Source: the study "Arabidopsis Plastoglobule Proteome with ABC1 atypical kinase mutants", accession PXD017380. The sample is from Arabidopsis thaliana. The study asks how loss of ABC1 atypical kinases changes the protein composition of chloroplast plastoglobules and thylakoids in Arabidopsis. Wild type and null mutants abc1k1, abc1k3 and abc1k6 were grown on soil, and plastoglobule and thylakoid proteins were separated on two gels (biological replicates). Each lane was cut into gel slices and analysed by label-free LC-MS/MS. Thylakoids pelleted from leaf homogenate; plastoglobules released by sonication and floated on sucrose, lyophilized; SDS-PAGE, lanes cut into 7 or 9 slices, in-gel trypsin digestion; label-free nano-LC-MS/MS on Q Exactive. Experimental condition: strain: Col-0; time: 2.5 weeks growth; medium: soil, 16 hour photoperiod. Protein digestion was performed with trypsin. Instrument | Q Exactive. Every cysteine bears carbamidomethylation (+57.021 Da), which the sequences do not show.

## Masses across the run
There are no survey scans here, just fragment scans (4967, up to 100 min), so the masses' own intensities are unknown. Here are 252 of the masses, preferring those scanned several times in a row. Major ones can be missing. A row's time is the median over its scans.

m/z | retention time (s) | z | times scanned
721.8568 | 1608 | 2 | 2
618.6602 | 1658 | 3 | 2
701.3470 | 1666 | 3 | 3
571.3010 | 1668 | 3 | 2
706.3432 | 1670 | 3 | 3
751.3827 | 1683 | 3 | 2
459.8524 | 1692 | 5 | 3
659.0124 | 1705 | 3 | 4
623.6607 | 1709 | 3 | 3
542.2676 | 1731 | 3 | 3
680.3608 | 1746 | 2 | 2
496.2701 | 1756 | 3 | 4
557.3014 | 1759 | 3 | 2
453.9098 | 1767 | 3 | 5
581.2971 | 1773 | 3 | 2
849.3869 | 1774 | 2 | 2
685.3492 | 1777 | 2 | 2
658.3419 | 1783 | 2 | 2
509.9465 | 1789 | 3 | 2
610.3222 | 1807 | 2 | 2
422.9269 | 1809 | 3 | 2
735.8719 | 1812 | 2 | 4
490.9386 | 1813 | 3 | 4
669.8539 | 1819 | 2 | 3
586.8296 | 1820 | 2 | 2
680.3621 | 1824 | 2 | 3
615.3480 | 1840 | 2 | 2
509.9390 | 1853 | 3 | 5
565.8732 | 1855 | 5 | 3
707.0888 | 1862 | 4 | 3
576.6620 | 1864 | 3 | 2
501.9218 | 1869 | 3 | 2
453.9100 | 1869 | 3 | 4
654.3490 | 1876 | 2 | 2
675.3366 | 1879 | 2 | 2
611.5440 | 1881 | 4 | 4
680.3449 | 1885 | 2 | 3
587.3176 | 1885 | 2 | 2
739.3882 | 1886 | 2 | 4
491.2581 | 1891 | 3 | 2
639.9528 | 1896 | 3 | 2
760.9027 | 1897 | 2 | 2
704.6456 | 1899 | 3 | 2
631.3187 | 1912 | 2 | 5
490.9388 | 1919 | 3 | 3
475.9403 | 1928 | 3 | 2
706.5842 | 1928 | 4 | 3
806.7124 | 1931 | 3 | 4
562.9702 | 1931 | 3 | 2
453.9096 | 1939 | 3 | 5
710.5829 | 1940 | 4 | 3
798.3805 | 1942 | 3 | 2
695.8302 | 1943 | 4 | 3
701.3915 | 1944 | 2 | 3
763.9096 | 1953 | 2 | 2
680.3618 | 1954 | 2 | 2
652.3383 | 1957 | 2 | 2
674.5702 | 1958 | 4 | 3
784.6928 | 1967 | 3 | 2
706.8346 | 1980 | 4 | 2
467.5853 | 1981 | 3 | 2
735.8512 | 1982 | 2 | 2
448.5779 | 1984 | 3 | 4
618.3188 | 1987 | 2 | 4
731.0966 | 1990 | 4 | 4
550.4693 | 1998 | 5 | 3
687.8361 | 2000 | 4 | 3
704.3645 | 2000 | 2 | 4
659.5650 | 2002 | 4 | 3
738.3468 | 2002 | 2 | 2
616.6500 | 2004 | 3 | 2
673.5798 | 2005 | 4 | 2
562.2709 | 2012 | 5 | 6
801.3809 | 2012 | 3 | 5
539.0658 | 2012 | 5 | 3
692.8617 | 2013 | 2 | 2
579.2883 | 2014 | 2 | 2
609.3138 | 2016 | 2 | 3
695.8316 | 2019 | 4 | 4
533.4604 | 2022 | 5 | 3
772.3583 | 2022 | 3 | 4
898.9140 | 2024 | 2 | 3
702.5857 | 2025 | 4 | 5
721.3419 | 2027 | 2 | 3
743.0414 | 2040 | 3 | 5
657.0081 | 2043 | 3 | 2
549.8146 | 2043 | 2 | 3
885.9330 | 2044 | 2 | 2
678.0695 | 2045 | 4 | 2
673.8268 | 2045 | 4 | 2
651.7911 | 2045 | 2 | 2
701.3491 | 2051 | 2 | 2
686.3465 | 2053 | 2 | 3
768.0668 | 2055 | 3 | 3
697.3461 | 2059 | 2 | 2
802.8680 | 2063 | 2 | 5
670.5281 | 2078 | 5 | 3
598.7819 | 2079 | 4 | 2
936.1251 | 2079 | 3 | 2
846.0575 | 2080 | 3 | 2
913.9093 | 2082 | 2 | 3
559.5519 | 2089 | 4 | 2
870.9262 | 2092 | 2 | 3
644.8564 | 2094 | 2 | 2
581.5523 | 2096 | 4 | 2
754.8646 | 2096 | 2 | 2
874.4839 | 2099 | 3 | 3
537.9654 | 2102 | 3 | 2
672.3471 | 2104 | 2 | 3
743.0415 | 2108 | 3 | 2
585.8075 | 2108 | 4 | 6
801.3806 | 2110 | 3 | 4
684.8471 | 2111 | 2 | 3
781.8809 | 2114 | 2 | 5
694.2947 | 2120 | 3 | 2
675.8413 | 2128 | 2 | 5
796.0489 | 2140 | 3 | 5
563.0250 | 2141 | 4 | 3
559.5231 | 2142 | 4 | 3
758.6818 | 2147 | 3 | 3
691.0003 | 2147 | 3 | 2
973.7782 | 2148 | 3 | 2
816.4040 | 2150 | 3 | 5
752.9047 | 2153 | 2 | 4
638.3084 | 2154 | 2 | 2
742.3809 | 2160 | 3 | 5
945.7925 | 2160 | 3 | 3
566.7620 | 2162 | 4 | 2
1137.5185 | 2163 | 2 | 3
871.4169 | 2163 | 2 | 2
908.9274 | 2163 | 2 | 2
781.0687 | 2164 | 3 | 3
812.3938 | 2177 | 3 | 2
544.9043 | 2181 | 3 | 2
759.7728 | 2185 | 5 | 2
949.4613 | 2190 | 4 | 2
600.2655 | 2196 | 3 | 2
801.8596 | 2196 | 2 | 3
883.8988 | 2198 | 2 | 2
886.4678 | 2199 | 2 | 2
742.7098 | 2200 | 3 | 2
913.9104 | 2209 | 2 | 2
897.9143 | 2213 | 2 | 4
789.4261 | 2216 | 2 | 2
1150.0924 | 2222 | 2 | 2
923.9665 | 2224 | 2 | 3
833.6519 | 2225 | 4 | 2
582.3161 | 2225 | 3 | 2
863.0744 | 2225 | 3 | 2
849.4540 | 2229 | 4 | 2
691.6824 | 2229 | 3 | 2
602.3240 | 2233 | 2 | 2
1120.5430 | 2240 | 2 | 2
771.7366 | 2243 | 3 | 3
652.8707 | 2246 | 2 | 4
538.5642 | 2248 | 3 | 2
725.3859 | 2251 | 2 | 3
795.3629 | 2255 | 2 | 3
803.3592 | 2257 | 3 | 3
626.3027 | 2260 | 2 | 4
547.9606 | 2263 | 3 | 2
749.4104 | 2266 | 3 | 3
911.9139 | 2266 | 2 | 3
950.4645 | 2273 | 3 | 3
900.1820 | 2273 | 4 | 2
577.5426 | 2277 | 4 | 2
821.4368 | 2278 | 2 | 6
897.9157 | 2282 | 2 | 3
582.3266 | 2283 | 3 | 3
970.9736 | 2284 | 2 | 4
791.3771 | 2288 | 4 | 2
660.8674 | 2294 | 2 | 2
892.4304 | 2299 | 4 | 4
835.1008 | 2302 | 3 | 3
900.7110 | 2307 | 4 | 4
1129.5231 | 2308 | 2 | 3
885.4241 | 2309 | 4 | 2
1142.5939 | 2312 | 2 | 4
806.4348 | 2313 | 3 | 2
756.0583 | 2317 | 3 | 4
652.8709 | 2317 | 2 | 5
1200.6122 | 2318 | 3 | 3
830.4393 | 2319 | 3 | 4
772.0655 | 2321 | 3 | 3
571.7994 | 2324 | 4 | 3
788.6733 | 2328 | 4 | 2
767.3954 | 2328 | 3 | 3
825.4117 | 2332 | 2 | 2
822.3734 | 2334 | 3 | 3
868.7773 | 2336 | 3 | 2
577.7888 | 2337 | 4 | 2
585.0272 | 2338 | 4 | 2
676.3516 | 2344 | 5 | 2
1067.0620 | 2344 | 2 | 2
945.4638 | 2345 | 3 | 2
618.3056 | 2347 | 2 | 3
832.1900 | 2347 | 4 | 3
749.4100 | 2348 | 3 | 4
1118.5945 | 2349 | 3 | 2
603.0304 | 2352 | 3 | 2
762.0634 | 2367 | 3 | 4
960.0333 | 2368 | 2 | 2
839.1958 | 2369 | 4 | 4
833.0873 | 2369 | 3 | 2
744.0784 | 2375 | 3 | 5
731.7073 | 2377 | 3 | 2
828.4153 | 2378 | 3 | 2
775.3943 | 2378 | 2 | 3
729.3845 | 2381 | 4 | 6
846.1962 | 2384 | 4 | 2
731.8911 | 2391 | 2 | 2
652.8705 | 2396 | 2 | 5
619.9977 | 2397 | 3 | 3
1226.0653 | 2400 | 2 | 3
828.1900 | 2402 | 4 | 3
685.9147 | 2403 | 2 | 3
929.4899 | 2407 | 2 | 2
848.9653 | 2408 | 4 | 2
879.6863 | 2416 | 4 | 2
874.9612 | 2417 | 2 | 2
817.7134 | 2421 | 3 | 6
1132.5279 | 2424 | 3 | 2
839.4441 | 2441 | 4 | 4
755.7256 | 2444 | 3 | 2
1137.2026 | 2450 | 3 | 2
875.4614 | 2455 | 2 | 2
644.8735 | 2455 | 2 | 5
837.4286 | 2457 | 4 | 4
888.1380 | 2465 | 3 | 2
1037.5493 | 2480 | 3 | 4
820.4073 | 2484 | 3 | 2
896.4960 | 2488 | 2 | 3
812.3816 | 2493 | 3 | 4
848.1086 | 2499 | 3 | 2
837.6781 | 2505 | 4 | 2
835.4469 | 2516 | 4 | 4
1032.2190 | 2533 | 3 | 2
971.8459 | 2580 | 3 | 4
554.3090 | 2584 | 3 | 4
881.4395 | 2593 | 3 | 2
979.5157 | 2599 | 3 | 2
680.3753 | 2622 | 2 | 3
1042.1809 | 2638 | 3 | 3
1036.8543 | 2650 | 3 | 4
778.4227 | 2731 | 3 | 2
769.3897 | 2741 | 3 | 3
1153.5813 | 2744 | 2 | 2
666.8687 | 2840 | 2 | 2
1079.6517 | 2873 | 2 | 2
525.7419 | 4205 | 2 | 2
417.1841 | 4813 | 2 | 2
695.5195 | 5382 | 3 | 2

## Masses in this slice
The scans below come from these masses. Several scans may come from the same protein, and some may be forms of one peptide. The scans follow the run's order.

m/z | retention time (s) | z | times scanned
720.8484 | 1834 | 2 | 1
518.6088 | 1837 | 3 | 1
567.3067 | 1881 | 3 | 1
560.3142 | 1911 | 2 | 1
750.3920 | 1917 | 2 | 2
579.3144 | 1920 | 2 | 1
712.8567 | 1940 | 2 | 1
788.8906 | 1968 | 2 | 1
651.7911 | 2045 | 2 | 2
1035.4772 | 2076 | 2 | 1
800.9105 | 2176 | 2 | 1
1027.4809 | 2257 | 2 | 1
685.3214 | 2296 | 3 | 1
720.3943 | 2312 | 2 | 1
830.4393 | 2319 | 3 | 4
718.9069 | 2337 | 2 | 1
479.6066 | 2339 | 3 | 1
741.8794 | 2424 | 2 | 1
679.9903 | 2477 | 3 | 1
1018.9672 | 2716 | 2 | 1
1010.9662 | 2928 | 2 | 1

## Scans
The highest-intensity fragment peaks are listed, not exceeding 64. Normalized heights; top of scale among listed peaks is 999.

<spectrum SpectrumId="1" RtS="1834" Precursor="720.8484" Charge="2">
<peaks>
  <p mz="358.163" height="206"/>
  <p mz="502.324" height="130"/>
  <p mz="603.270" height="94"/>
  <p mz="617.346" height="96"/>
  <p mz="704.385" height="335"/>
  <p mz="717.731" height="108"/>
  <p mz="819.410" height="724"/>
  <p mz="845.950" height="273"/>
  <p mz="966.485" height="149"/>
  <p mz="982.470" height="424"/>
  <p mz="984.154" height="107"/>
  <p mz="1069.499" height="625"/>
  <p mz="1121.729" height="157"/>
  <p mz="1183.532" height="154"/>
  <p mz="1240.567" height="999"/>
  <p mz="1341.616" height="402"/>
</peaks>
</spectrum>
Leading candidate: VTGNSYDSDELLK, probability 99%
Source protein: PsbP domain-containing protein 6, chloroplastic (PPD6, Q9LXX5)
Fragment assignments: y11 = 1240.567, y7 = 819.410, y9 = 1069.499, y8 = 982.470, y12 = 1341.616, y6 = 704.385, internal DEL = 358.163, y10 = 1183.532, y4 = 502.324, y5 = 617.346

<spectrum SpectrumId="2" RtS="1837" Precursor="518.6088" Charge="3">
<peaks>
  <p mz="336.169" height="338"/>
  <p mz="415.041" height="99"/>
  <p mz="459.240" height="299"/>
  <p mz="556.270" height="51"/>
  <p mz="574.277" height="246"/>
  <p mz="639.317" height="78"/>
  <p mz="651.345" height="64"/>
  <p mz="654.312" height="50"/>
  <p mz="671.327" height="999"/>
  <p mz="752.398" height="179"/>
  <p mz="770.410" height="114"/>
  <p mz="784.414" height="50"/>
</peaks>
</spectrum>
Leading candidate: IPQTASATLPDFHR, probability 90%
Source protein: AIG2-like protein D (AIG2LD, A8MRP2)
Fragment assignments: y5 = 671.327, y5^2 = 336.169, y4 = 574.277, b8-18 = 752.398, b8 = 770.410, b7-18 = 651.345, y4-18 = 556.270, y6 = 784.414, y5-17 = 654.312

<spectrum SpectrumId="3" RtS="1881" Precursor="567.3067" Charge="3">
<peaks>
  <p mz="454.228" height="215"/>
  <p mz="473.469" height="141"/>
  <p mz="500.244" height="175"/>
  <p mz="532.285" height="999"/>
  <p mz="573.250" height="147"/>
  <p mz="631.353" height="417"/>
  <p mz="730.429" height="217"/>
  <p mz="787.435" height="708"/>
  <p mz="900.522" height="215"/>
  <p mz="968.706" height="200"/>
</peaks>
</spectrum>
Leading candidate: TASSPEVQIGVVGAGTAR, probability 90%
Source protein: Uroporphyrinogen-III synthase, chloroplastic (UROS, O48721)
Fragment assignments: y6 = 532.285, y9 = 787.435, y7 = 631.353, y8 = 730.429, y10 = 900.522, internal PEVQ = 454.228, b6 = 573.250

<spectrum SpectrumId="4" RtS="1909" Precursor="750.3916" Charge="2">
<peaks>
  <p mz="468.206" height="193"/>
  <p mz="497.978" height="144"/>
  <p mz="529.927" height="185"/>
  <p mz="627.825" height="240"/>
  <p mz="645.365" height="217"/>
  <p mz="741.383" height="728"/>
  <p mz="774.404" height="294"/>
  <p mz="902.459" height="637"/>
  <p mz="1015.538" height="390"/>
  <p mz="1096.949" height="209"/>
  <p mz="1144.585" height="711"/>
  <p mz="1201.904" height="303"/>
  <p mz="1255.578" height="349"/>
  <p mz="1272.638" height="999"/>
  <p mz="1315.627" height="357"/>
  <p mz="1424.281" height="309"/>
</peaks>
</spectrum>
Leading candidate: QVQEIQEEVLER, probability 99%
Source protein: Uncharacterized protein At4g13200, chloroplastic (At4g13200, Q8LDV3)
Fragment assignments: y10 = 1272.638, p-18^2 = 741.383, y9 = 1144.585, y7 = 902.459, y8 = 1015.538, y6 = 774.404, y10-18^2 = 627.825, y5 = 645.365, b4-17 = 468.206

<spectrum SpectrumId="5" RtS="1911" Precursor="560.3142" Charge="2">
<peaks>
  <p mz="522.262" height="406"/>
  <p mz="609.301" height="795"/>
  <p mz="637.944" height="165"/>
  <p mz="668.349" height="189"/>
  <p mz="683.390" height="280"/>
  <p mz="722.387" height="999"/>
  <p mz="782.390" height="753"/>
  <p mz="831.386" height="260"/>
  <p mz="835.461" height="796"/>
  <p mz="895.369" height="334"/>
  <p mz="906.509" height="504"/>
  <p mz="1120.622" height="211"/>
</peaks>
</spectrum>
Leading candidate: VNAIISFNNK, probability 99%
Source protein: Initiation factor 4F subunit (DUF1350) (T18D12_110, Q9M236)
Fragment assignments: y6 = 722.387, y7 = 835.461, y5 = 609.301, y8 = 906.509, y4 = 522.262

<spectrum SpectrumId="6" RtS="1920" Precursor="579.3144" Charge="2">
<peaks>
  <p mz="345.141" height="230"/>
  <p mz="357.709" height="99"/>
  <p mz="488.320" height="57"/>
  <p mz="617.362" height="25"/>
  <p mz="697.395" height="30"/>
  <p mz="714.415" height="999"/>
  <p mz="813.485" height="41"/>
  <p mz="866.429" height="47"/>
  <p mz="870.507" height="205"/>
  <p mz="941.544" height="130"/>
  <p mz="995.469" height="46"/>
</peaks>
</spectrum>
Leading candidate: DTAGVPEVLTR, probability 99%
Source protein: Probable plastid-lipid-associated protein 9, chloroplastic (PAP9, Q9M2P7)
Fragment assignments: y6 = 714.415, b4 = 345.141, y8 = 870.507, y9 = 941.544, y6^2 = 357.709, y4 = 488.320, y7 = 813.485, y6-17 = 697.395, y5 = 617.362

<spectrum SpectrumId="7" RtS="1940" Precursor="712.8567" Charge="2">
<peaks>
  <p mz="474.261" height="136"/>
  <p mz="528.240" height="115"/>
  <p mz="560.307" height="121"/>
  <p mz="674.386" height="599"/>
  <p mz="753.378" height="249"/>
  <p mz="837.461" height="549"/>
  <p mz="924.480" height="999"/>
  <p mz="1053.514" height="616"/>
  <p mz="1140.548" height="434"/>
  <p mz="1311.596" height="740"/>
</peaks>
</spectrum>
Leading candidate: IGNSESYGSELLR, probability 99%
Source protein: Protein DCL homolog, chloroplastic (DCL, Q9C642)
Fragment assignments: y8 = 924.480, y12 = 1311.596, y9 = 1053.514, y6 = 674.386, y7 = 837.461, y10 = 1140.548

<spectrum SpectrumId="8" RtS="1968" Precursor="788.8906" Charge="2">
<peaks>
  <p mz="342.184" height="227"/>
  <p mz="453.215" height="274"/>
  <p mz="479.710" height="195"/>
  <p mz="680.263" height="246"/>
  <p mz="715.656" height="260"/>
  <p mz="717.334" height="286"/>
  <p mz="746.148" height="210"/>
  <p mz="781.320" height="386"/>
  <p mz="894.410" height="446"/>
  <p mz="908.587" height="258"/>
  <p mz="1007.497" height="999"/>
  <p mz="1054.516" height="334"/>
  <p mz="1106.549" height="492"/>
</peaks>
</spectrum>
Leading candidate: ENVQVLLTDSSDEK, probability 90%
Source protein: AIG2-like protein D (AIG2LD, A8MRP2)
Fragment assignments: y9 = 1007.497, y10 = 1106.549, y8 = 894.410, y7 = 781.320, b4-18 = 453.215, y6 = 680.263

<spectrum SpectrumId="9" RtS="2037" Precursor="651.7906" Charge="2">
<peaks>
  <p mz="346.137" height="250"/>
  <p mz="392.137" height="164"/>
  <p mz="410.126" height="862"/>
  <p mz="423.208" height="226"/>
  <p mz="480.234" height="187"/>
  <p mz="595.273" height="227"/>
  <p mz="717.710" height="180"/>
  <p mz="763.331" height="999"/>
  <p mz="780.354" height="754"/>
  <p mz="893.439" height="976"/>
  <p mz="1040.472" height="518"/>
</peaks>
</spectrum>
Leading candidate: DFM(ox)IQGGDFEK, probability 90%
Source protein: Photosynthetic NDH subunit of lumenal location 5, chloroplastic (PNSL5, Q9ASS6)
Fragment assignments: y7-17 = 763.331, y8 = 893.439, y7 = 780.354, y9 = 1040.472, b3-64 = 346.137, y5 = 595.273

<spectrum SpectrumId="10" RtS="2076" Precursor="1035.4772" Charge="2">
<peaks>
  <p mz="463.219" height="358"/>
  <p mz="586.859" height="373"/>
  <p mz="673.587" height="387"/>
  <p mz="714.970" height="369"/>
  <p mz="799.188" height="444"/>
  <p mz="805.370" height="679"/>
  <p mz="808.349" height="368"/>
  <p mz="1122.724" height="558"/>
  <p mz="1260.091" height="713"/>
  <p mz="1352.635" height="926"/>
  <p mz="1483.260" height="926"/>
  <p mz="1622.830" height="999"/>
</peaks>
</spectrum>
Leading candidate: QM(ox)AEEITSM(ox)LVADGVSNDK, probability 60%; alternatively other, probability 40%
Source protein: F9L1.8 protein (FNRL, Q9XI55), if the peptide is right
Fragment assignments: y13 = 1352.635, y8 = 805.370, y4 = 463.219

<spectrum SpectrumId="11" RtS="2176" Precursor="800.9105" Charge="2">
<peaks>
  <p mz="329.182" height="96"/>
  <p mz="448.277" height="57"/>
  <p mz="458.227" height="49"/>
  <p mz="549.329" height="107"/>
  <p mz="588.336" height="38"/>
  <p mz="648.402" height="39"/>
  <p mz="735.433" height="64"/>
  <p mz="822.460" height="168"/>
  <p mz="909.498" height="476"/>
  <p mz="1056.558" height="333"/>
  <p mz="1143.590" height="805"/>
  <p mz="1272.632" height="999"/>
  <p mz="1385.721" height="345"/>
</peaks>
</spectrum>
Leading candidate: NTLESFSSSVTSITK, probability 99%
Source protein: hypothetical protein (AT9943_LOCUS14067, A0A7G2ESL0)
Fragment assignments: y12 = 1272.632, y11 = 1143.590, y9 = 909.498, y13 = 1385.721, y10 = 1056.558, y8 = 822.460, y5 = 549.329, b3 = 329.182, y7 = 735.433, y4 = 448.277, b4 = 458.227, y6 = 648.402

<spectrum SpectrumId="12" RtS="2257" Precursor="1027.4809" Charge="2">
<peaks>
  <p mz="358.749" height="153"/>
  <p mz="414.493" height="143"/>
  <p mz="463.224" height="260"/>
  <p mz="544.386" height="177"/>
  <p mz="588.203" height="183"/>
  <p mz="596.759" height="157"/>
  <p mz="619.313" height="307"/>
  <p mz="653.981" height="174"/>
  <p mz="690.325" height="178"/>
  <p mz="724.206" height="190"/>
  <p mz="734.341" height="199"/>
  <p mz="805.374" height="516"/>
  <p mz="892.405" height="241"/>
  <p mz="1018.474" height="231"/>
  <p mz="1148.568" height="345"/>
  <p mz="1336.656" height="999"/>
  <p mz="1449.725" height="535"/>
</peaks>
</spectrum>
Leading candidate: QM(ox)AEEITSMLVADGVSNDK, probability 90%
Source protein: F9L1.8 protein (FNRL, Q9XI55)
Fragment assignments: y13 = 1336.656, y14 = 1449.725, y8 = 805.374, y11 = 1148.568, y6 = 619.313, y4 = 463.224, p-18^2 = 1018.474, y7 = 734.341, b5-17 = 588.203

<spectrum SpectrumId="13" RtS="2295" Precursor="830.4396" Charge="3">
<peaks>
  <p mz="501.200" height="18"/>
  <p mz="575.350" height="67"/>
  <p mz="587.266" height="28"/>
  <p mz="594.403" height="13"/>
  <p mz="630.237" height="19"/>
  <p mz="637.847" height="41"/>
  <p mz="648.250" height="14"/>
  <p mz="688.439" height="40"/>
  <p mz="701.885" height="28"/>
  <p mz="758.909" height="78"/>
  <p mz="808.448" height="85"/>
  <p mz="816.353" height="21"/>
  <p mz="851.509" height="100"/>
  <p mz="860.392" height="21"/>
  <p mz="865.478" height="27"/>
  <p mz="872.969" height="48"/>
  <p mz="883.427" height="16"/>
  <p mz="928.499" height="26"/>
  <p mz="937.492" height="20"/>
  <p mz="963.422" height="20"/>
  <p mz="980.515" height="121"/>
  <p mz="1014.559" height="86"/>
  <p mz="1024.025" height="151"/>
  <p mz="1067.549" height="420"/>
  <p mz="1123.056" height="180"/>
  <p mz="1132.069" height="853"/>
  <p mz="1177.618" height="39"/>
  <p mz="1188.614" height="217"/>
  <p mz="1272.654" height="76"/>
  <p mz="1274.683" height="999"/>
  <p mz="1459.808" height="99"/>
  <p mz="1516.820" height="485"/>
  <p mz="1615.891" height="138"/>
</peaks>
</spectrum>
Leading candidate: no reliable match

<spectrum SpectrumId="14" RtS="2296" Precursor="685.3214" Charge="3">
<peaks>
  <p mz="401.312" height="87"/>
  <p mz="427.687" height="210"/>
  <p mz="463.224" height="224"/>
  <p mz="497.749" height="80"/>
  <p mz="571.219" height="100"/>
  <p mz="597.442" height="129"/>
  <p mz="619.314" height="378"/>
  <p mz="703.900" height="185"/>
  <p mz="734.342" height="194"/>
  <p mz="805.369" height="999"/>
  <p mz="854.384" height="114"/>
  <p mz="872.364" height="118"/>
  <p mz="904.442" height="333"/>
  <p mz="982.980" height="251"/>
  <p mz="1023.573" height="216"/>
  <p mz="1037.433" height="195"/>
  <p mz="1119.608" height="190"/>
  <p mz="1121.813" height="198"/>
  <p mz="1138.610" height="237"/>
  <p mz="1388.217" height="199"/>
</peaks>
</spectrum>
The same neutral mass as scan 12, at another charge. A modification may sit on another residue here, which would move the fragments between the two sites. Shared peaks include that scan's y4, y6, y7 and y8.
Leading candidate: QMAEEITSM(ox)LVADGVSNDK, probability 75%; alternatively QM(ox)AEEITSMLVADGVSNDK, probability 15%
Same sequence; the site is what is uncertain.
Source protein: F9L1.8 protein (FNRL, Q9XI55)
Fragment assignments (top candidate): y8 = 805.369, y6 = 619.314, y9 = 904.442, y4 = 463.224, b9 = 1037.433, y7 = 734.342, b8-18 = 872.364, b5-18 = 571.219

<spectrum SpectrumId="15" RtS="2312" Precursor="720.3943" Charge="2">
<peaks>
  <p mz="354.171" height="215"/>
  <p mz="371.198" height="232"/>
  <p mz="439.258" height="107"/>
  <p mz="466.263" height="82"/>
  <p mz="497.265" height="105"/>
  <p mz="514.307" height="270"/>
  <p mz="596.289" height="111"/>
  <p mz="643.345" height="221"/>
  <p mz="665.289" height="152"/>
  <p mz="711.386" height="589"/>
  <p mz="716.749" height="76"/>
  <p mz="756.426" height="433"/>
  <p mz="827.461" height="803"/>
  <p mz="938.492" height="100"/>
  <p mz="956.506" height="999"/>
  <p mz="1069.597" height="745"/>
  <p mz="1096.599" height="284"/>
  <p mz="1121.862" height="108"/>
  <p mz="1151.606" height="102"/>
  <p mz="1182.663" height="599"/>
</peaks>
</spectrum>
Leading candidate: QELLEAIEPLER, probability 99%
Source protein: Probable plastid-lipid-associated protein 4, chloroplastic (PAP4, Q9LU85)
Fragment assignments: y8 = 956.506, y7 = 827.461, y9 = 1069.597, y10 = 1182.663, p-18^2 = 711.386, y6 = 756.426, y4 = 514.307, b3 = 371.198, y5 = 643.345, b3-17 = 354.171, b5-17 = 596.289, y4-17 = 497.265, y8-18 = 938.492, b4-18 = 466.263

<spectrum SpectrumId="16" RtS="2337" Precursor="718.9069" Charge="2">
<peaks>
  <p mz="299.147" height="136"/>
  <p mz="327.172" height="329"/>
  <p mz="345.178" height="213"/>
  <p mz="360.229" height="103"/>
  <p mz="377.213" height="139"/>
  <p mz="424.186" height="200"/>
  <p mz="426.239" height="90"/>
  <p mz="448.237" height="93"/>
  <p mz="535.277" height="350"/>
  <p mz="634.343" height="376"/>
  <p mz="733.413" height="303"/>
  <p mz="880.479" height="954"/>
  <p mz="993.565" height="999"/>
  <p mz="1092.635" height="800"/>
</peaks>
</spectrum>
Leading candidate: GSTVVLFVVSATEK, probability 99%
Source protein: PsbP domain-containing protein 6, chloroplastic (PPD6, Q9LXX5)
Fragment assignments: y9 = 993.565, y8 = 880.479, y10 = 1092.635, y6 = 634.343, y5 = 535.277, y7 = 733.413, b4 = 345.178, internal VLF = 360.229, y4 = 448.237, b5-18 = 426.239

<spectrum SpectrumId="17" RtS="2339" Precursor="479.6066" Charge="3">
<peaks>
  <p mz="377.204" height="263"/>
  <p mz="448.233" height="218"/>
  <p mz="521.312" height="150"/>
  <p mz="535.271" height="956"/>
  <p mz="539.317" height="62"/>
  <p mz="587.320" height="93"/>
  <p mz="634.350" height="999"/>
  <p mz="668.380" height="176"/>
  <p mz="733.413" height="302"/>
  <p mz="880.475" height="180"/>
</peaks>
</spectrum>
The same neutral mass as scan 16, in a different charge state and at about the same time. Recurring here: that scan's y4, y5, y6, y7 and y8.
Leading candidate: GSTVVLFVVSATEK, probability 90%
Source protein: PsbP domain-containing protein 6, chloroplastic (PPD6, Q9LXX5)
Fragment assignments: y6 = 634.350, y5 = 535.271, y7 = 733.413, y3 = 377.204, y4 = 448.233, y8 = 880.475, b6-18 = 539.317

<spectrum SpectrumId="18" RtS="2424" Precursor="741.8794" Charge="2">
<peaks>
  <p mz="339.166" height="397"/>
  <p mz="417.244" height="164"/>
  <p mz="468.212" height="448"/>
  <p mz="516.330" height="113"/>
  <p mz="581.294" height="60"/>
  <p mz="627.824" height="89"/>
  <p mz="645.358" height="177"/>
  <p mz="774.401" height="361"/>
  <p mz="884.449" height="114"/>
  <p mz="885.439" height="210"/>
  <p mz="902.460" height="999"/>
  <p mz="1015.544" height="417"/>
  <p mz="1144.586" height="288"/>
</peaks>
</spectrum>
Relative to scan 4, this peptide measures about 17.02 Da lighter. Shared peaks include scan 4's y5, y6, y7, y8 and y9.
Leading candidate: (pyro)-QVQEIQEEVLER, probability 99%
Source protein: Uncharacterized protein At4g13200, chloroplastic (At4g13200, Q8LDV3)
Fragment assignments: y7 = 902.460, b4 = 468.212, y8 = 1015.544, b3 = 339.166, y6 = 774.401, y9 = 1144.586, y7-17 = 885.439, y5 = 645.358, y3 = 417.244, y7-18 = 884.449, y10-18^2 = 627.824, b5 = 581.294

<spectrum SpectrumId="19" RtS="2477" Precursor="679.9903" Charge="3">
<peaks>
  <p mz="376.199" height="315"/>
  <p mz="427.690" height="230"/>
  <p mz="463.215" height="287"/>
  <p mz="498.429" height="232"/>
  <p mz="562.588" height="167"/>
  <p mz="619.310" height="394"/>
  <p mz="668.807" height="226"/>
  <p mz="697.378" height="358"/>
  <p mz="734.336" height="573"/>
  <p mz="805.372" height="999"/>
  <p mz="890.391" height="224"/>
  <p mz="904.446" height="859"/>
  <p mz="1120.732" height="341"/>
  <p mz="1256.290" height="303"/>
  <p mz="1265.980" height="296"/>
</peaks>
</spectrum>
Compared with scan 12, the neutral mass is about 16.00 Da lighter. Recurring here: scan 12's y4, y6, y7 and y8.
Leading candidate: QMAEEITSMLVADGVSNDK, probability 90%
Source protein: F9L1.8 protein (FNRL, Q9XI55)
Fragment assignments: y8 = 805.372, y9 = 904.446, y7 = 734.336, y6 = 619.310, y4 = 463.215, b8 = 890.391

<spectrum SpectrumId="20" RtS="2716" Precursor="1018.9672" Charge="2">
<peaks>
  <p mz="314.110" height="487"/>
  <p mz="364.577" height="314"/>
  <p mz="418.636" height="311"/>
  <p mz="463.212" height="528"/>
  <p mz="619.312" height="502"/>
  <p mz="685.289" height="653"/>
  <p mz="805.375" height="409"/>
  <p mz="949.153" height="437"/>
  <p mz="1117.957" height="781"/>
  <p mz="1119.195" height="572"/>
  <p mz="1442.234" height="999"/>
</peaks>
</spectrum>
Relative to scan 19, the neutral mass is about 1.03 Da lighter. The peaks in common include that scan's y4, y6 and y8.
Leading candidate: (pyro)-QMAEEITSM(ox)LVADGVSNDK, probability 60%; alternatively other, probability 40%
Source protein: F9L1.8 protein (FNRL, Q9XI55), if the peptide is right
Fragment assignments: b6 = 685.289, y4 = 463.212, y6 = 619.312, y8 = 805.375

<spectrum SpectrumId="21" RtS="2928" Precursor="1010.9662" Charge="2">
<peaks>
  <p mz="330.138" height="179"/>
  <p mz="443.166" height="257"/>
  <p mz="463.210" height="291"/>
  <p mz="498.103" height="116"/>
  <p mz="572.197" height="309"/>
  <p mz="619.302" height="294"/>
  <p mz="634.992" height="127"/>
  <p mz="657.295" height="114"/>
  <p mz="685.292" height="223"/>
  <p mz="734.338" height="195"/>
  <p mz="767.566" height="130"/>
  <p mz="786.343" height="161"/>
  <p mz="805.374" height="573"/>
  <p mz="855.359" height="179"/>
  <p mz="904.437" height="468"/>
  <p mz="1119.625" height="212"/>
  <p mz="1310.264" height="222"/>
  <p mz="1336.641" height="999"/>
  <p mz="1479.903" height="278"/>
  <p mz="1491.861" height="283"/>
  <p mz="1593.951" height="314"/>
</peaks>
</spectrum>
Relative to scan 19, this peptide measures about 17.03 Da lighter. The peaks in common include scan 19's y4, y6, y7, y8 and y9.
Leading candidate: (pyro)-QMAEEITSMLVADGVSNDK, probability 99%
Source protein: F9L1.8 protein (FNRL, Q9XI55)
Fragment assignments: y13 = 1336.641, y8 = 805.374, y9 = 904.437, b5 = 572.197, y6 = 619.302, y4 = 463.210, b4 = 443.166, b6 = 685.292, y7 = 734.338, b8-18 = 855.359, b7 = 786.343, a6 = 657.295

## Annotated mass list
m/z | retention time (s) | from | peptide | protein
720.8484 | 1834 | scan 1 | VTGNSYDSDELLK | PPD6
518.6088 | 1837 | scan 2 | IPQTASATLPDFHR | AIG2LD
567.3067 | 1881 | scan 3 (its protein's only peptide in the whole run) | TASSPEVQIGVVGAGTAR | UROS (rests on one peptide)
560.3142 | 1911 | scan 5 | VNAIISFNNK | Initiation factor 4F subunit (DUF1350) (Q9M236)
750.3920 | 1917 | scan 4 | QVQEIQEEVLER | At4g13200
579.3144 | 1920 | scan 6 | DTAGVPEVLTR | PAP9
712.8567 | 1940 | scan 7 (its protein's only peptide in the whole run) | IGNSESYGSELLR | DCL (rests on one peptide)
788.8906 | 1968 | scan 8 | ENVQVLLTDSSDEK | AIG2LD
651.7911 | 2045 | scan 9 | DFM(ox)IQGGDFEK | PNSL5
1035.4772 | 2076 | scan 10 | QM(ox)AEEITSM(ox)LVADGVSNDK (uncertain) | FNRL, if the peptide is right
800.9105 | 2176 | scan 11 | NTLESFSSSVTSITK | hypothetical protein (A0A7G2ESL0)
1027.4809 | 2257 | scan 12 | QM(ox)AEEITSMLVADGVSNDK | FNRL
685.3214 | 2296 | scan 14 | QMAEEITSM(ox)LVADGVSNDK (site uncertain) | FNRL
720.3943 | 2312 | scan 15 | QELLEAIEPLER | PAP4
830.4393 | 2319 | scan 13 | unassigned | -
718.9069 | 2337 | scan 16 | GSTVVLFVVSATEK | PPD6
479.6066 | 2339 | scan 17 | GSTVVLFVVSATEK | PPD6
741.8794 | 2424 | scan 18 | (pyro)-QVQEIQEEVLER | At4g13200
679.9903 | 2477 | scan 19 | QMAEEITSMLVADGVSNDK | FNRL
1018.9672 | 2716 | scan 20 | (pyro)-QMAEEITSM(ox)LVADGVSNDK (uncertain) | FNRL, if the peptide is right
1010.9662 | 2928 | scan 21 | (pyro)-QMAEEITSMLVADGVSNDK | FNRL

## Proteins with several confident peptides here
- Scans 1, 16 and 17: 2 peptides of PsbP domain-containing protein 6, chloroplastic (PPD6, Q9LXX5). These scans cover residues 184-196 and 231-244 of its 262 residues.
- Scans 2 and 8: 2 peptides of AIG2-like protein D (AIG2LD, A8MRP2). These scans cover residues 29-42 and 88-101 of its 152 residues.